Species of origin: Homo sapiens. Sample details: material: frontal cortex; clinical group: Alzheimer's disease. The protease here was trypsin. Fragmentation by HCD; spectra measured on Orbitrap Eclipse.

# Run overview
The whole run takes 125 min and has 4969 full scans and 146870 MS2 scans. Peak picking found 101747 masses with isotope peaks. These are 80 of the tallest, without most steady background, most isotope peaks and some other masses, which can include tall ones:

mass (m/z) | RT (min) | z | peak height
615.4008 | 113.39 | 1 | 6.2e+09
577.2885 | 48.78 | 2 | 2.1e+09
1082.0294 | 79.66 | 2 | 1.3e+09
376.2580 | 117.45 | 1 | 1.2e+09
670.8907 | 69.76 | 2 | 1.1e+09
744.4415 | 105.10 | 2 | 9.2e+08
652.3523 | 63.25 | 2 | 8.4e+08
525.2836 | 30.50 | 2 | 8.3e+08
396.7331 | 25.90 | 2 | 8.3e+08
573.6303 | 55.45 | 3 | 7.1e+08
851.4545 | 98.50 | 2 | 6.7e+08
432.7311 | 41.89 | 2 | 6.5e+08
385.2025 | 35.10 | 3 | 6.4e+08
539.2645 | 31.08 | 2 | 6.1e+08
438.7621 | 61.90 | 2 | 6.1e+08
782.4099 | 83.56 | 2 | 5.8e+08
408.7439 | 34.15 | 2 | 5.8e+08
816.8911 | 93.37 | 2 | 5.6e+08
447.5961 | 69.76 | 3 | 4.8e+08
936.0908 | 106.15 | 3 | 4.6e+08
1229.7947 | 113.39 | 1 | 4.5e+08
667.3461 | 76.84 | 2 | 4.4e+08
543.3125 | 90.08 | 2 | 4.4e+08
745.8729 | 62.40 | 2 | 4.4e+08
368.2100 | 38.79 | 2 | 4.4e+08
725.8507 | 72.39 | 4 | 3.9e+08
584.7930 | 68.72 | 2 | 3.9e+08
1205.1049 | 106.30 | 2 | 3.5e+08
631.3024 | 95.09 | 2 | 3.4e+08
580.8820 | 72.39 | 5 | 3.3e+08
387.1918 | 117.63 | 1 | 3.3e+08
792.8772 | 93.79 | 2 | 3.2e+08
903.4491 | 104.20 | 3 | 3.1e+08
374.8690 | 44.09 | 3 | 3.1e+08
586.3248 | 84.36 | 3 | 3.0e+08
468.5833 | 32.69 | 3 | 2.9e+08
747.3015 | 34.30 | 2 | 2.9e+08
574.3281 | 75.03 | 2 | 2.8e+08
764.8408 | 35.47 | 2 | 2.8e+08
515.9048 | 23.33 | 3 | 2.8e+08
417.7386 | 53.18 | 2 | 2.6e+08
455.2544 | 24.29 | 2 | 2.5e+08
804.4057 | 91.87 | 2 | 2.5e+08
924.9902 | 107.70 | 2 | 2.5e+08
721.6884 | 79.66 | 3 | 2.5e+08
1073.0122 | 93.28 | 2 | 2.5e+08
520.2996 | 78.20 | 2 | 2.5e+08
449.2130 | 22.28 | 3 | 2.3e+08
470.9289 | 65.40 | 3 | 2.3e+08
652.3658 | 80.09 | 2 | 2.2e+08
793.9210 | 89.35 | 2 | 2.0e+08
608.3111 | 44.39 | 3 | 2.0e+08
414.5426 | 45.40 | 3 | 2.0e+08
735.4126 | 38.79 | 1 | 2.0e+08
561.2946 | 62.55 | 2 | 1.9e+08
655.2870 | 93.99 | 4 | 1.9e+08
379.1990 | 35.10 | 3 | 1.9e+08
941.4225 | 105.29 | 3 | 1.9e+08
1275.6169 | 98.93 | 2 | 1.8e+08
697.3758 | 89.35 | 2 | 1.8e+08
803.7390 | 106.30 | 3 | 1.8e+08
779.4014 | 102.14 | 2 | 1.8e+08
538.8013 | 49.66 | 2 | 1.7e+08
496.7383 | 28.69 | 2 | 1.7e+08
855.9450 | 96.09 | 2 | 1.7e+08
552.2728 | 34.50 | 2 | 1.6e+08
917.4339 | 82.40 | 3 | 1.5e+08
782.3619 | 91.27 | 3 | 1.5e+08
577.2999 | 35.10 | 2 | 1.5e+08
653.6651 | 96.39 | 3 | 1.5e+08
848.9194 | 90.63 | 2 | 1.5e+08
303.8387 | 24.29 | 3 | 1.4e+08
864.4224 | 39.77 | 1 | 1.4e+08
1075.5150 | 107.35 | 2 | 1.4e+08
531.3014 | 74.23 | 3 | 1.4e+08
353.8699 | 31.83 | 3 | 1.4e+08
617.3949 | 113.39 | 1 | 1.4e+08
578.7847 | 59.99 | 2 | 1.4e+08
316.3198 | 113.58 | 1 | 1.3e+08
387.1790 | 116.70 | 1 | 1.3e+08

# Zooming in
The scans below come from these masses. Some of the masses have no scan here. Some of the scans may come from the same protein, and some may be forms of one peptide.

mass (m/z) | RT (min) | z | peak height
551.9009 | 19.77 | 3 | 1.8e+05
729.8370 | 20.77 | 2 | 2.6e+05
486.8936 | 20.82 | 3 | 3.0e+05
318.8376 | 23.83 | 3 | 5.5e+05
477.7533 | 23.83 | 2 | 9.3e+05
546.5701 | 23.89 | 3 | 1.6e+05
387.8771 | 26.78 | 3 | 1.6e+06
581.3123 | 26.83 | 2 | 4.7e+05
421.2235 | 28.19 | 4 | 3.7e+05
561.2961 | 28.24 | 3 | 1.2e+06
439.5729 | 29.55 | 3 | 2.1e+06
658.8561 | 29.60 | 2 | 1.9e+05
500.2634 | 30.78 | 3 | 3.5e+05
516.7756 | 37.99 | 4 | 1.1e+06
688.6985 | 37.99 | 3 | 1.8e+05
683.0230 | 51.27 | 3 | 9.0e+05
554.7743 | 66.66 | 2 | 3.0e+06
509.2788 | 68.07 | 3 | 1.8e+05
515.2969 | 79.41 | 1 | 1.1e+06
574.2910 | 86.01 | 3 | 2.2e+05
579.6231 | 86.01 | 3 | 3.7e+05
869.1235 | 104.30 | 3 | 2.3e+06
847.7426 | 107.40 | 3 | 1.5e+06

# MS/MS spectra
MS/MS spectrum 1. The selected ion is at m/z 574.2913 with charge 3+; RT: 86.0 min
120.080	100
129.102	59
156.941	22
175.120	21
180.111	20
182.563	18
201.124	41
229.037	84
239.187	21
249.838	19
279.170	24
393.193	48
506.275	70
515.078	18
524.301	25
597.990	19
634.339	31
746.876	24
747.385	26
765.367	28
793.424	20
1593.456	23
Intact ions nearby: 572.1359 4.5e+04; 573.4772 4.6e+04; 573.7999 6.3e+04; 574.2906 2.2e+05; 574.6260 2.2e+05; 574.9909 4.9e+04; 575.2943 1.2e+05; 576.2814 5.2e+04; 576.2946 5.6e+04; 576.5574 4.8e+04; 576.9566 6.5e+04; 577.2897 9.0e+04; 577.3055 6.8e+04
Annotation: y1 +R (175.120) | y3 +SM (393.193) | y4 +I (506.275) | y5 +Q (634.339) | y6 +M (765.367) | y12++ (746.876) | a2 (201.124)
Top candidate: LDVEKELEMQISMR (prob. 90%)
Source protein: Protein RUFY3 (RUFY3, Q7L099)

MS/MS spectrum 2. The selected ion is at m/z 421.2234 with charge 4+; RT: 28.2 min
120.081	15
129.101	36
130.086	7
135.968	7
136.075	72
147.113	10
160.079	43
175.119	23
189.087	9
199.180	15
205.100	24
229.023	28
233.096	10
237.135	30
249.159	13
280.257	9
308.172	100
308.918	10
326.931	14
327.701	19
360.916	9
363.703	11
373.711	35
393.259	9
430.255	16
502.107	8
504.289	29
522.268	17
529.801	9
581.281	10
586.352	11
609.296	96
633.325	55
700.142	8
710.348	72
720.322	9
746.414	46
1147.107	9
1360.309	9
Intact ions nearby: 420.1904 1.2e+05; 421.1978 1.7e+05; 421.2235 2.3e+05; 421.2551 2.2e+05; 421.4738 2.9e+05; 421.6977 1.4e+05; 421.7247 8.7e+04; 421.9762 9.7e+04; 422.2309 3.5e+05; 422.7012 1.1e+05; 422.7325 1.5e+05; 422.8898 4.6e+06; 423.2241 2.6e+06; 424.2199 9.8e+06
Annotation: y1 +K (147.113) | y4 +SNR (504.289) | y5 +E (633.325) | y6 +L (746.414) | y6++ (373.711) | y7++ +I (430.255) | y1-H2O (129.101) | y1-NH3 (130.086) | b10-NH3++ (581.281) | Imm-Y (136.075)
Top candidate: VKEESSYILESNRK (prob. 90%)
Source protein: Protein RUFY3 (RUFY3, Q7L099)

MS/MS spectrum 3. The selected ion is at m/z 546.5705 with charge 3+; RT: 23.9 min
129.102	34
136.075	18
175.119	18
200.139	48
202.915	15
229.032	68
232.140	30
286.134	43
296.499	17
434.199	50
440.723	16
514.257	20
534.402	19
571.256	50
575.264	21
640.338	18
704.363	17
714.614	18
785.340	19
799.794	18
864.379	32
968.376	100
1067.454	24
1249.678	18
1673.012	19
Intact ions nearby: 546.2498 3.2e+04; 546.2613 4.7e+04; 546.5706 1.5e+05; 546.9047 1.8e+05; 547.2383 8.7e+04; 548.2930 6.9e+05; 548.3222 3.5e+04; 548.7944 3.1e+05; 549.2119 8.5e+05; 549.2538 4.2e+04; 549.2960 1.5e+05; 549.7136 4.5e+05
Annotation: y1 +R (175.119) | y2 +G (232.140) | y4 +SD (434.199) | y5 +H (571.256) | y5++ (286.134) | y7 +DV (785.340) | b5 (575.264) | b8 +YDD (968.376) | b9 +V (1067.454) | Imm-Y (136.075)
Top candidate: SRAEMYDDVHSDGR (prob. 99%)
Source protein: SURP and G-patch domain-containing protein 2 (SUGP2, Q8IX01)

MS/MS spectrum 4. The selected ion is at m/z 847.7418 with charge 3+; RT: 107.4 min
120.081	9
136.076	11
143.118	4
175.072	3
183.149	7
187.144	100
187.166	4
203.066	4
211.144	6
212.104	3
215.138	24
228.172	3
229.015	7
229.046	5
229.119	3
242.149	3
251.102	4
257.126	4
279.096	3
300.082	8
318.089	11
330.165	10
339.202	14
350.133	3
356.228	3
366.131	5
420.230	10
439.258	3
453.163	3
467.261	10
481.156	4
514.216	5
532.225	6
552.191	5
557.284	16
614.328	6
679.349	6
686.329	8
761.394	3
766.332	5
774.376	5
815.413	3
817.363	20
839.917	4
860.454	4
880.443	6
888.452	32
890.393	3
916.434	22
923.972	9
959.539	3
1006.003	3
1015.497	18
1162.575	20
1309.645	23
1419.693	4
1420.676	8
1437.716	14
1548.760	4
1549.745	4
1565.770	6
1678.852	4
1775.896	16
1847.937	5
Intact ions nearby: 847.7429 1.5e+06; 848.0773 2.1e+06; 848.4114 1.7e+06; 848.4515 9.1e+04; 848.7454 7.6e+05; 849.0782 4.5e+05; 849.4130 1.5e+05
Annotation: y3 +C[Carbamidomethyl]LK (420.230) | y4 +H (557.284) | y5 +E (686.329) | y6 +M (817.363) | y7 +V (916.434) | y8 +V (1015.497) | y9 +F (1162.575) | y10 +F (1309.645) | y11 +Q (1437.716) | y12 +Q (1565.770) | y13 +L (1678.852) | y13++ (839.917) | y14 +P (1775.896) | y14++ (888.452) | y15++ +A (923.972) | b2 +TL (215.138) | b3 +D (330.165) | b5 +SD (532.225) | b7 +YA (766.332) | y11-H2O (1419.693) | y11-NH3 (1420.676) | y12-NH3 (1548.760) | y12-H2O++ (774.376) | b5-H2O (514.216) | a2 (187.144) | internal DS-CO (175.072) | internal PL-CO (183.149) | internal DS (203.066) | internal PL (211.144) | internal LD (229.119) | internal LQ (242.149) | internal DY-CO (251.102) | internal QQ (257.126) | internal DY (279.096) | internal PLQ (339.202) | internal DYA (350.133) | internal SDY (366.131) | internal PLQQ (467.261) | internal DSDY (481.156) | internal PLQQF (614.328) | internal PLQQFF (761.394) | Imm-F (120.081) | Imm-Y (136.076)
Top candidate: TLDSDYAPLQQFFVVMEHC[Carbamidomethyl]LK (prob. 99%)
Source protein: Protein RUFY3 (RUFY3, Q7L099)

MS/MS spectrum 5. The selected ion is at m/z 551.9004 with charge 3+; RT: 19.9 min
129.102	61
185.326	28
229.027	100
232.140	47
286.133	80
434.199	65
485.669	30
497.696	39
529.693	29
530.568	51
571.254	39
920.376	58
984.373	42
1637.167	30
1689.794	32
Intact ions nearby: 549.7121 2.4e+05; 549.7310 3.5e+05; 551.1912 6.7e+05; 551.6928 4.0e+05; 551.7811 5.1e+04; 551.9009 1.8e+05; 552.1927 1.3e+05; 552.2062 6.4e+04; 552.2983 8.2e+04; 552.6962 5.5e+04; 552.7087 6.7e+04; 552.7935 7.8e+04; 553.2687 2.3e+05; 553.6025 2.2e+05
Against scan 3, the neutral mass is about 15.99 Da heavier. Shared peaks include that scan's y2, y4, y5 and y5++. Shifted by that mass: scan 3's b8 to 984.373.
Annotation: y2 +GR (232.140) | y4 +SD (434.199) | y5 +H (571.254) | y5++ (286.133) | b8 (984.373) | b8-CH4SO (920.376) | precursor-CH4SO+++ (530.568)
Top candidate: SRAEM[Oxidation]YDDVHSDGR (prob. 90%)
Source protein: SURP and G-patch domain-containing protein 2 (SUGP2, Q8IX01)

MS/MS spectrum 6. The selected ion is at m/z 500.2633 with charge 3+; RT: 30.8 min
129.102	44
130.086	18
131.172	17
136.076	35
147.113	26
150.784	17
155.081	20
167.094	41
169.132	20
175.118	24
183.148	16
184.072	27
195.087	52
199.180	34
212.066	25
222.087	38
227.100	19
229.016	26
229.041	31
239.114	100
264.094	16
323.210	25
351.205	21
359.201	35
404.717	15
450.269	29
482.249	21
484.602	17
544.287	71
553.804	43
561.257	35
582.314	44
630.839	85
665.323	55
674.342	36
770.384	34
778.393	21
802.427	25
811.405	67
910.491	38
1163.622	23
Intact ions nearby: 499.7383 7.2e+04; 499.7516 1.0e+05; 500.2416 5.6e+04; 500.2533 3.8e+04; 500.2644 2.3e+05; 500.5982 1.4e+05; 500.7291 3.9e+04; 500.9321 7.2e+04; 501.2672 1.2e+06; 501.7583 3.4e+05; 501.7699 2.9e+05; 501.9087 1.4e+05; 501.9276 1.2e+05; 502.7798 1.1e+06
Annotation: y1 +R (175.118) | y3 +SP (359.201) | y5 +SD (561.257) | y6 +L (674.342) | y7 +H (811.405) | y8 +V (910.491) | y10++ +PV (553.804) | y11 +G (1163.622) | y11++ (582.314) | y12++ +P (630.839) | b2 +TH (239.114) | internal PGPV (351.205) | internal PGPVV (450.269)
Top candidate: THPGPVVHLSDSPR (prob. 99%)
Source protein: Syntaxin-binding protein 5-like (STXBP5L, Q9Y2K9)

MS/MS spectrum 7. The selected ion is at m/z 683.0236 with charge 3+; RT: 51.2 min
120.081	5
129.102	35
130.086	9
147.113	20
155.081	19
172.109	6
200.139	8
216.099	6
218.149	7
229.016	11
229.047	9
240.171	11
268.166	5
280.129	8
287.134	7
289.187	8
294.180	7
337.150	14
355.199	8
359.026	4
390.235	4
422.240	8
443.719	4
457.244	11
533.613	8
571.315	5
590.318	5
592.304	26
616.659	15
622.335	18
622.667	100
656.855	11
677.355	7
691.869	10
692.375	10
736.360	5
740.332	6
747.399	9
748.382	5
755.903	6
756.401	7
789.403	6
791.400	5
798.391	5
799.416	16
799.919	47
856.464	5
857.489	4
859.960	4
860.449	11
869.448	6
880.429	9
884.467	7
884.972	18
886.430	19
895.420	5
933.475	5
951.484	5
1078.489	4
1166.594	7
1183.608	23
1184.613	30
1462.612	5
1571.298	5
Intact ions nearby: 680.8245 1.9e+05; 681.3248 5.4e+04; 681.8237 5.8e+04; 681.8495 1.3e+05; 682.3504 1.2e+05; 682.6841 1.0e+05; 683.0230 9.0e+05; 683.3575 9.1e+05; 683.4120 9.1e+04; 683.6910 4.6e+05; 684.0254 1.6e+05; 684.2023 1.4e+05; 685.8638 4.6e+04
Annotation: y1 +K (147.113) | y2 +A (218.149) | y3 +A (289.187) | y8 (886.430) | y8++ (443.719) | y11 +PSL (1183.608) | y11++ (592.304) | y13++ +AK (691.869) | y14++ +Q (755.903) | y15++ +S (799.416) | y17++ +GL (884.467) | y18+++ +P (622.335) | b3 +[Gln->pyro-Glu]-QAP (280.129) | b4 +G (337.150) | b8 (736.360) | y1-H2O (129.102) | y1-NH3 (130.086) | y2-H2O (200.139) | y11-NH3 (1166.594) | y14-NH3++ (747.399) | b15-H2O++ (756.401) | a2 (155.081) | precursor-NH3+++ (677.355) | internal PGL (268.166) | internal SQA (287.134) | internal PGLS (355.199) | y13++ isotope (692.375) | y11 isotope (1184.613)
Top candidate: [Gln->pyro-Glu]-QAPGLSQAKPSLPDRNDAAK (prob. 99%)
Source protein: SURP and G-patch domain-containing protein 2 (SUGP2, Q8IX01)

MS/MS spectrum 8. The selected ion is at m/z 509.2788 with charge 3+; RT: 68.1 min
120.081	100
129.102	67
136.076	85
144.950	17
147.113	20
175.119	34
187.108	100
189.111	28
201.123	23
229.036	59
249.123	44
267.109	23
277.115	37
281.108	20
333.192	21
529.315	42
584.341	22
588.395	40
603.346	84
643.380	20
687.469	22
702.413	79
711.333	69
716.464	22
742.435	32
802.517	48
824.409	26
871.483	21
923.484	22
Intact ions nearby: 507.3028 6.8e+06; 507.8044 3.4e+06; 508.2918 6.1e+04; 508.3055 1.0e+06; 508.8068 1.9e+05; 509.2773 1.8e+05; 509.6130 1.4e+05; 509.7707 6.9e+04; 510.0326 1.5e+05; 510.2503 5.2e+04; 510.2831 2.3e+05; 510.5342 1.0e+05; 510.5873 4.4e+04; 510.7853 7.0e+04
Annotation: y1 +R (175.119) | y5 (603.346) | y6 +V (702.413) | b2 +HE (267.109) | b6 (711.333) | b7 +I (824.409) | b8 +V (923.484)
Top candidate: HEITTEIVSLEVR (prob. 90%)
Source protein: Syntaxin-binding protein 5-like (STXBP5L, Q9Y2K9)

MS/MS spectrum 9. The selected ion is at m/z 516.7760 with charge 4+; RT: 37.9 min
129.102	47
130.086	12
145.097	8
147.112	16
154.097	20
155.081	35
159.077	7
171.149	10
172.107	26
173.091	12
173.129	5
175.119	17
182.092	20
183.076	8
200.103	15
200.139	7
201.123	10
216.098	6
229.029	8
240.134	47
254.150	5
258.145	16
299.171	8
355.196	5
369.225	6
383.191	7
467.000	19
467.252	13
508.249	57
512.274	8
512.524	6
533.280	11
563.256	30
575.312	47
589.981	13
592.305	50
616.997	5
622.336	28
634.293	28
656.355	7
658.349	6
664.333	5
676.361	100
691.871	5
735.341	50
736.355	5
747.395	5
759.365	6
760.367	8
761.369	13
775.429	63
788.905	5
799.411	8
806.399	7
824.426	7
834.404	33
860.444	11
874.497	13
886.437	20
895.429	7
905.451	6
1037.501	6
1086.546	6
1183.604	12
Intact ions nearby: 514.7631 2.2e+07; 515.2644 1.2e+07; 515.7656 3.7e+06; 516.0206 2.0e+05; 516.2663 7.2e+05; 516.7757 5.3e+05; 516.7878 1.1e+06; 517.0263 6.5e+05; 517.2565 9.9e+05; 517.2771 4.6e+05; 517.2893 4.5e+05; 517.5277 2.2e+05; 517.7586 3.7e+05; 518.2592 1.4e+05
Against scan 7, this peptide measures about 17.03 Da heavier. Recurring here: scan 7's y1, y8, y11, y11++, y13++, y15++ and y18+++.
Annotation: y1 +K (147.112) | y3++ +AA (145.097) | y8 (886.437) | y10 +SL (1086.546) | y11 +P (1183.604) | y11++ (592.305) | y12++ +K (656.355) | y13++ +A (691.871) | y15++ +SQ (799.411) | y17+++ +GL (589.981) | y18+++ +P (622.336) | y18++++ (467.000) | b2 +QA (200.103) | b5 +PGL (467.252) | b11++ (533.280) | y1-H2O (129.102) | y1-NH3 (130.086) | y2-H2O (200.139) | y2-NH3 (201.123) | y14-NH3++ (747.395) | b2-H2O (182.092) | b2-NH3 (183.076) | b7-H2O (664.333) | b8-NH3 (736.355) | a2 (172.107) | precursor-H2O++++ (512.274) | precursor-NH3++++ (512.524) | internal PGLS (355.196)
Top candidate: QAPGLSQAKPSLPDRNDAAK (prob. 99%)
Source protein: SURP and G-patch domain-containing protein 2 (SUGP2, Q8IX01)
Probably co-isolated: GTVVTGTLER, 2+, precursor 516.79. Ions: b2 (159.077) | y1 (175.119) | b3 (258.145) | y5 (575.312) | y6 (676.361) | y7 (775.429) | y8 (874.497)

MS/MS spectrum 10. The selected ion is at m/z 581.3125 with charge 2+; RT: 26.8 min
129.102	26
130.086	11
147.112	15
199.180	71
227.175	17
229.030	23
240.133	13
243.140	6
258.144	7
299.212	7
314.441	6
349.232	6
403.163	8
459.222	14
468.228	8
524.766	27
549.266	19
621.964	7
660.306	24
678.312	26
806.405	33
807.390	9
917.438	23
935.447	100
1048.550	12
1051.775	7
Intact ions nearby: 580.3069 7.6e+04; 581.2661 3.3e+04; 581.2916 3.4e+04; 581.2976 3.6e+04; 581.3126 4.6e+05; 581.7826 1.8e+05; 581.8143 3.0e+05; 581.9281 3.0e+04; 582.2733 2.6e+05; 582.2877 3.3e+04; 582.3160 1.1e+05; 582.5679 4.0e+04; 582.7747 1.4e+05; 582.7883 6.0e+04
Annotation: y1 +K (147.112) | y4 +C[Carbamidomethyl]LE (549.266) | y5 +E (678.312) | y6 +K (806.405) | y7 +E (935.447) | y7++ (468.228) | y8++ +I (524.766) | b2 +LI (227.175) | y1-H2O (129.102) | y1-NH3 (130.086) | y2-H2O (258.144) | y5-H2O (660.306) | y7-H2O (917.438) | y7-H2O++ (459.222) | a2 (199.180) | internal EC[Carbamidomethyl]L (403.163)
Top candidate: LIEKEC[Carbamidomethyl]LEK (prob. 99%)
Source protein: SURP and G-patch domain-containing protein 2 (SUGP2, Q8IX01)

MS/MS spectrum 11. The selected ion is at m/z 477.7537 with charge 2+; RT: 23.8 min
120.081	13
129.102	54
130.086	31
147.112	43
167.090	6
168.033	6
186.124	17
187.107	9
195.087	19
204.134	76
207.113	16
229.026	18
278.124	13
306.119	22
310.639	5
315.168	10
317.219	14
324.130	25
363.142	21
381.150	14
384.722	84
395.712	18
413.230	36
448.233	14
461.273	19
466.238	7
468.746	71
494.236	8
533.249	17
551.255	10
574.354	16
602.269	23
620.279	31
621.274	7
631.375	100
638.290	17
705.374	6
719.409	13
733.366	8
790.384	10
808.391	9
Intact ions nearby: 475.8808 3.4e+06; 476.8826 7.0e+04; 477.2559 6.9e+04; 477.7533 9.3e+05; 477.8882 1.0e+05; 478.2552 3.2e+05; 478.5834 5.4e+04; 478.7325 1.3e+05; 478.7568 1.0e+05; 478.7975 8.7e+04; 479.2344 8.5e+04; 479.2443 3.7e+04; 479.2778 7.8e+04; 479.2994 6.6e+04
Annotation: y1 +K (147.112) | y2 +G (204.134) | y3 +L (317.219) | y5 +GS (461.273) | y6 +L (574.354) | y7 +G (631.375) | y8++ +H (384.722) | y9++ +G (413.230) | b3 +EGH (324.130) | b4 +G (381.150) | b5 +L (494.236) | b6 +G (551.255) | b7 +S (638.290) | b9 +LG (808.391) | y1-H2O (129.102) | y1-NH3 (130.086) | y2-H2O (186.124) | y2-NH3 (187.107) | b3-H2O (306.119) | b4-H2O (363.142) | b6-H2O (533.249) | b7-H2O (620.279) | b7-H2O++ (310.639) | b8-H2O (733.366) | b9-H2O (790.384) | a5 (466.238) | precursor-H2O++ (468.746) | internal GH (195.087) | internal GLGS (315.168)
Top candidate: EGHGLGSLGK (prob. 99%)
Source protein: SURP and G-patch domain-containing protein 2 (SUGP2, Q8IX01)

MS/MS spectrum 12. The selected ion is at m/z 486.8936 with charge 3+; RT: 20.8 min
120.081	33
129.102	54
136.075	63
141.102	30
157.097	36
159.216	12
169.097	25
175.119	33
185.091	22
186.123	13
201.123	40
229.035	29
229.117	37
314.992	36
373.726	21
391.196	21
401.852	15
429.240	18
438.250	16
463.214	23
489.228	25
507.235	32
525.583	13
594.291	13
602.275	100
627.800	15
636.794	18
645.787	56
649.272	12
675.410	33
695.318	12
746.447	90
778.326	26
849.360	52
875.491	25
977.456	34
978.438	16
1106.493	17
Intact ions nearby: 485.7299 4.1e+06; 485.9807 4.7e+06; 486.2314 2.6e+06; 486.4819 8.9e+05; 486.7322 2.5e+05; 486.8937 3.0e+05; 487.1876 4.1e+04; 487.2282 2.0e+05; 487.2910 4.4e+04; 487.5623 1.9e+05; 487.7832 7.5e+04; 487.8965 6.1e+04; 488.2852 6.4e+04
Annotation: y1 +R (175.119) | y3 +SE (391.196) | y5 +EE (649.272) | y6 +E (778.326) | y7 +A (849.360) | y8 +K (977.456) | y8++ (489.228) | y9 +E (1106.493) | y10++ +P (602.275) | y10+++ (401.852) | y11++ +S (645.787) | y12+++ +P (463.214) | b2 +AP (169.097) | y11-H2O++ (636.794) | a2 (141.102)
Top candidate: APSPEKAEEESER (prob. 99%)
Source protein: Asparagine synthetase [glutamine-hydrolyzing] (ASNS, P08243)

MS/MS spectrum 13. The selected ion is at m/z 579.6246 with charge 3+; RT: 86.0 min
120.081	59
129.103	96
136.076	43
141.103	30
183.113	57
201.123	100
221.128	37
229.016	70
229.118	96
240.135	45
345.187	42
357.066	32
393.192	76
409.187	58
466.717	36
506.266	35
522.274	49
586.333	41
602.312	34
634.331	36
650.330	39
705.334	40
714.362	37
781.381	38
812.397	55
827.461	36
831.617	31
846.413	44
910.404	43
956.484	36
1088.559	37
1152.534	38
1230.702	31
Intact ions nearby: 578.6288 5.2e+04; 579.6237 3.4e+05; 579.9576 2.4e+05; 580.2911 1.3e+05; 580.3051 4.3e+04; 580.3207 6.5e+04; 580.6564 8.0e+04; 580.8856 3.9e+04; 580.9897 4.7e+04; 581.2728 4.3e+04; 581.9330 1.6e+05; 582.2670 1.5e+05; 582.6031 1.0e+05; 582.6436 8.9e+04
Against scan 1, this peptide measures about 16.00 Da heavier. The peaks in common include that scan's y3, y4 and y5. Moved by the same mass: that scan's y6 to 781.381.
Annotation: y3 +SMR (393.192) | y4 +I (506.266) | y5 +Q (634.331) | y6 +M[Oxidation] (781.381) | y7 +E (910.404) | y9 +EL (1152.534) | y11++ +EK (705.334) | y13++ +DV (812.397) | b2 +LD (229.118) | b6 (714.362) | b7 +L (827.461) | b8 +E (956.484) | y7-CH4SO (846.413) | a2 (201.123)
Top candidate: LDVEKELEM[Oxidation]QISMR (prob. 55%) or LDVEKELEMQISM[Oxidation]R (prob. 40%)
Localization is not certain.
Source protein: Protein RUFY3 (RUFY3, Q7L099)

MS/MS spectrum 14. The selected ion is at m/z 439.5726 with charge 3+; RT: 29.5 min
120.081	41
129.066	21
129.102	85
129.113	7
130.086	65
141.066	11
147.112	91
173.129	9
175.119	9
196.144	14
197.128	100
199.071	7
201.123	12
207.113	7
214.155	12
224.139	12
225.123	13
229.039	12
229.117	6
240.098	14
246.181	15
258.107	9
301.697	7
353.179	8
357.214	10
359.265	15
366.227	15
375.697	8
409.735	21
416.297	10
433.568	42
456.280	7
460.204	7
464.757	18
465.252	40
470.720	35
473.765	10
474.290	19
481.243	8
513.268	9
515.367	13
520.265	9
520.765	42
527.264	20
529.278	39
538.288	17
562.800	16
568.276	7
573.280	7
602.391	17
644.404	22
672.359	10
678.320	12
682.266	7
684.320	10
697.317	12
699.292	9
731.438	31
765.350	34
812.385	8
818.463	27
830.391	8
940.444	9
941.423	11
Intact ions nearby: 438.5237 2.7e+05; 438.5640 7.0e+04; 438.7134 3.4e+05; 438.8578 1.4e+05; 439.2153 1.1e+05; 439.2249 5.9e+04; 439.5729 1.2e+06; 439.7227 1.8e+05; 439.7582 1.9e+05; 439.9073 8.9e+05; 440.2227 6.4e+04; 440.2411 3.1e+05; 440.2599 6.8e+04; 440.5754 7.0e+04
Annotation: y1 +K (147.112) | y2 +V (246.181) | y3 +L (359.265) | y4 +D (474.290) | y5 +K (602.391) | y5++ (301.697) | y7 +SE (818.463) | y7++ (409.735) | y8++ +Q (473.765) | y9++ +E (538.288) | y1-H2O (129.102) | y1-NH3 (130.086) | y4-H2O (456.280) | y6-H2O++ (357.214) | y8-H2O++ (464.757) | y8-NH3++ (465.252) | y9-H2O++ (529.278) | b2-H2O (224.139) | b2-NH3 (225.123) | b3-H2O (353.179) | b4-H2O (481.243) | b5-H2O (568.276) | b6-H2O (697.317) | b8-H2O (940.444) | b8-NH3 (941.423) | b8-H2O++ (470.720) | b9-H2O++ (527.264) | a2 (214.155) | precursor-H2O+++ (433.568) | internal DL-CO (201.123) | internal DL (229.117) | internal EQ-H2O (240.098) | internal EQ (258.107) | internal SEKD (460.204)
Top candidate: QLEQSEKDLVK (prob. 99%)
Source protein: Protein RUFY3 (RUFY3, Q7L099)

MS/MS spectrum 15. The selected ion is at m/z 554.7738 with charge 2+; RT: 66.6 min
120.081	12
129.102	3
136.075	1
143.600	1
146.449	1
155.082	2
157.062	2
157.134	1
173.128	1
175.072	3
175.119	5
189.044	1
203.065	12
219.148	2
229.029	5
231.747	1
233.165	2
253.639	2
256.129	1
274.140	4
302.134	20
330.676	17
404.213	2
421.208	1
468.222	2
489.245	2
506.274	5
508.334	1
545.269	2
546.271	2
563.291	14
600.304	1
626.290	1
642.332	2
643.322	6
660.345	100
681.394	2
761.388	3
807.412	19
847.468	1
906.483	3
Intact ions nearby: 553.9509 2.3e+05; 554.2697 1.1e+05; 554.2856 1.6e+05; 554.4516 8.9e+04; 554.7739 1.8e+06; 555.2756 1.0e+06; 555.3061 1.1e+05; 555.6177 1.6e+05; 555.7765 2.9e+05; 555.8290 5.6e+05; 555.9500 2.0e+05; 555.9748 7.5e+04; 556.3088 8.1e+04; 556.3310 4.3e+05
Annotation: y1 +R (175.119) | y4 +PSF (506.274) | y5 +G (563.291) | y6 +P (660.345) | y6++ (330.676) | y7 +F (807.412) | y7++ (404.213) | y8 +V (906.483) | b2 +SD (203.065) | b3 +V (302.134) | y4-NH3 (489.245) | y6-H2O (642.332) | y6-NH3 (643.322) | a2 (175.072) | a3 (274.140) | internal PG (155.082) | Imm-F (120.081)
Top candidate: SDVFPGPSFR (prob. 99%)
Source protein: SURP and G-patch domain-containing protein 2 (SUGP2, Q8IX01)

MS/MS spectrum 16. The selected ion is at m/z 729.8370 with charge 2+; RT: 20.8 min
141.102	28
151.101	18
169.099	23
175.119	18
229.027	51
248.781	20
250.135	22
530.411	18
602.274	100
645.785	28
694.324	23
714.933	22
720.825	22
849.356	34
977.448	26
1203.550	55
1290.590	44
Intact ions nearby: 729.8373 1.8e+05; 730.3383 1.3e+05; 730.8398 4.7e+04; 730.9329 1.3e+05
The same neutral mass as scan 12, in a different charge state and at about the same time. The peaks in common include scan 12's b2, y1, y7, y8, y10++ and y11++.
Annotation: y1 +R (175.119) | y7 (849.356) | y8 +K (977.448) | y10 +PE (1203.550) | y10++ (602.274) | y11 +S (1290.590) | y11++ (645.785) | y12++ +P (694.324) | b2 +AP (169.099) | a2 (141.102) | precursor-H2O++ (720.825)
Top candidate: APSPEKAEEESER (prob. 99%)
Source protein: Asparagine synthetase [glutamine-hydrolyzing] (ASNS, P08243)

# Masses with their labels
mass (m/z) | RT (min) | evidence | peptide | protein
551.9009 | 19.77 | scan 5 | SRAEM[Oxidation]YDDVHSDGR | SUGP2
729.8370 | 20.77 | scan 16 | APSPEKAEEESER | ASNS
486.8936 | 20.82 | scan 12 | APSPEKAEEESER | ASNS
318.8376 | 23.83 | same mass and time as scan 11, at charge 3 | EGHGLGSLGK | SUGP2
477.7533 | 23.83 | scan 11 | EGHGLGSLGK | SUGP2
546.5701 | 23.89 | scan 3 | SRAEMYDDVHSDGR | SUGP2
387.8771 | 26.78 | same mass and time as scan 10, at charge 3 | LIEKEC[Carbamidomethyl]LEK | SUGP2
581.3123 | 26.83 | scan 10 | LIEKEC[Carbamidomethyl]LEK | SUGP2
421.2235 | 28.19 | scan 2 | VKEESSYILESNRK | RUFY3
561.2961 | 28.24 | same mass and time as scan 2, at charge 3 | VKEESSYILESNRK | RUFY3
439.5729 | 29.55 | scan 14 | QLEQSEKDLVK | RUFY3
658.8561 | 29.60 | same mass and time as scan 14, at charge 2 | QLEQSEKDLVK | RUFY3
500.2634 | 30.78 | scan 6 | THPGPVVHLSDSPR | STXBP5L
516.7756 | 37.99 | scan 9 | QAPGLSQAKPSLPDRNDAAK | SUGP2
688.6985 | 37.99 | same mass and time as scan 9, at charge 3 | QAPGLSQAKPSLPDRNDAAK | SUGP2
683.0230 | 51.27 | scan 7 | [Gln->pyro-Glu]-QAPGLSQAKPSLPDRNDAAK | SUGP2
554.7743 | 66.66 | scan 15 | SDVFPGPSFR | SUGP2
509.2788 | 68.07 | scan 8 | HEITTEIVSLEVR | STXBP5L
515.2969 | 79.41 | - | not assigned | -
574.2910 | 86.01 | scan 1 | LDVEKELEMQISMR | RUFY3
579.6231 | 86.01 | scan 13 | LDVEKELEM[Oxidation]QISMR (site uncertain) | RUFY3
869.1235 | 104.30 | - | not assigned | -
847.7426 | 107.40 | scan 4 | TLDSDYAPLQQFFVVMEHC[Carbamidomethyl]LK | RUFY3

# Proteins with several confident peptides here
- Scans 1, 2, 4, 13 and 14: 4 peptides of Protein RUFY3 (RUFY3, Q7L099). These scans cover residues 93-113, 316-329, 357-370 and 442-452 of its 469 residues.
- Scans 3, 5, 7, 9, 10, 11 and 15: 5 peptides of SURP and G-patch domain-containing protein 2 (SUGP2, Q8IX01). These scans cover residues 49-62, 82-91, 178-186, 716-735 and 1026-1035 of its 1082 residues.
- Scans 6 and 8: 2 peptides of Syntaxin-binding protein 5-like (STXBP5L, Q9Y2K9). These scans cover residues 206-219 and 546-558 of its 1186 residues.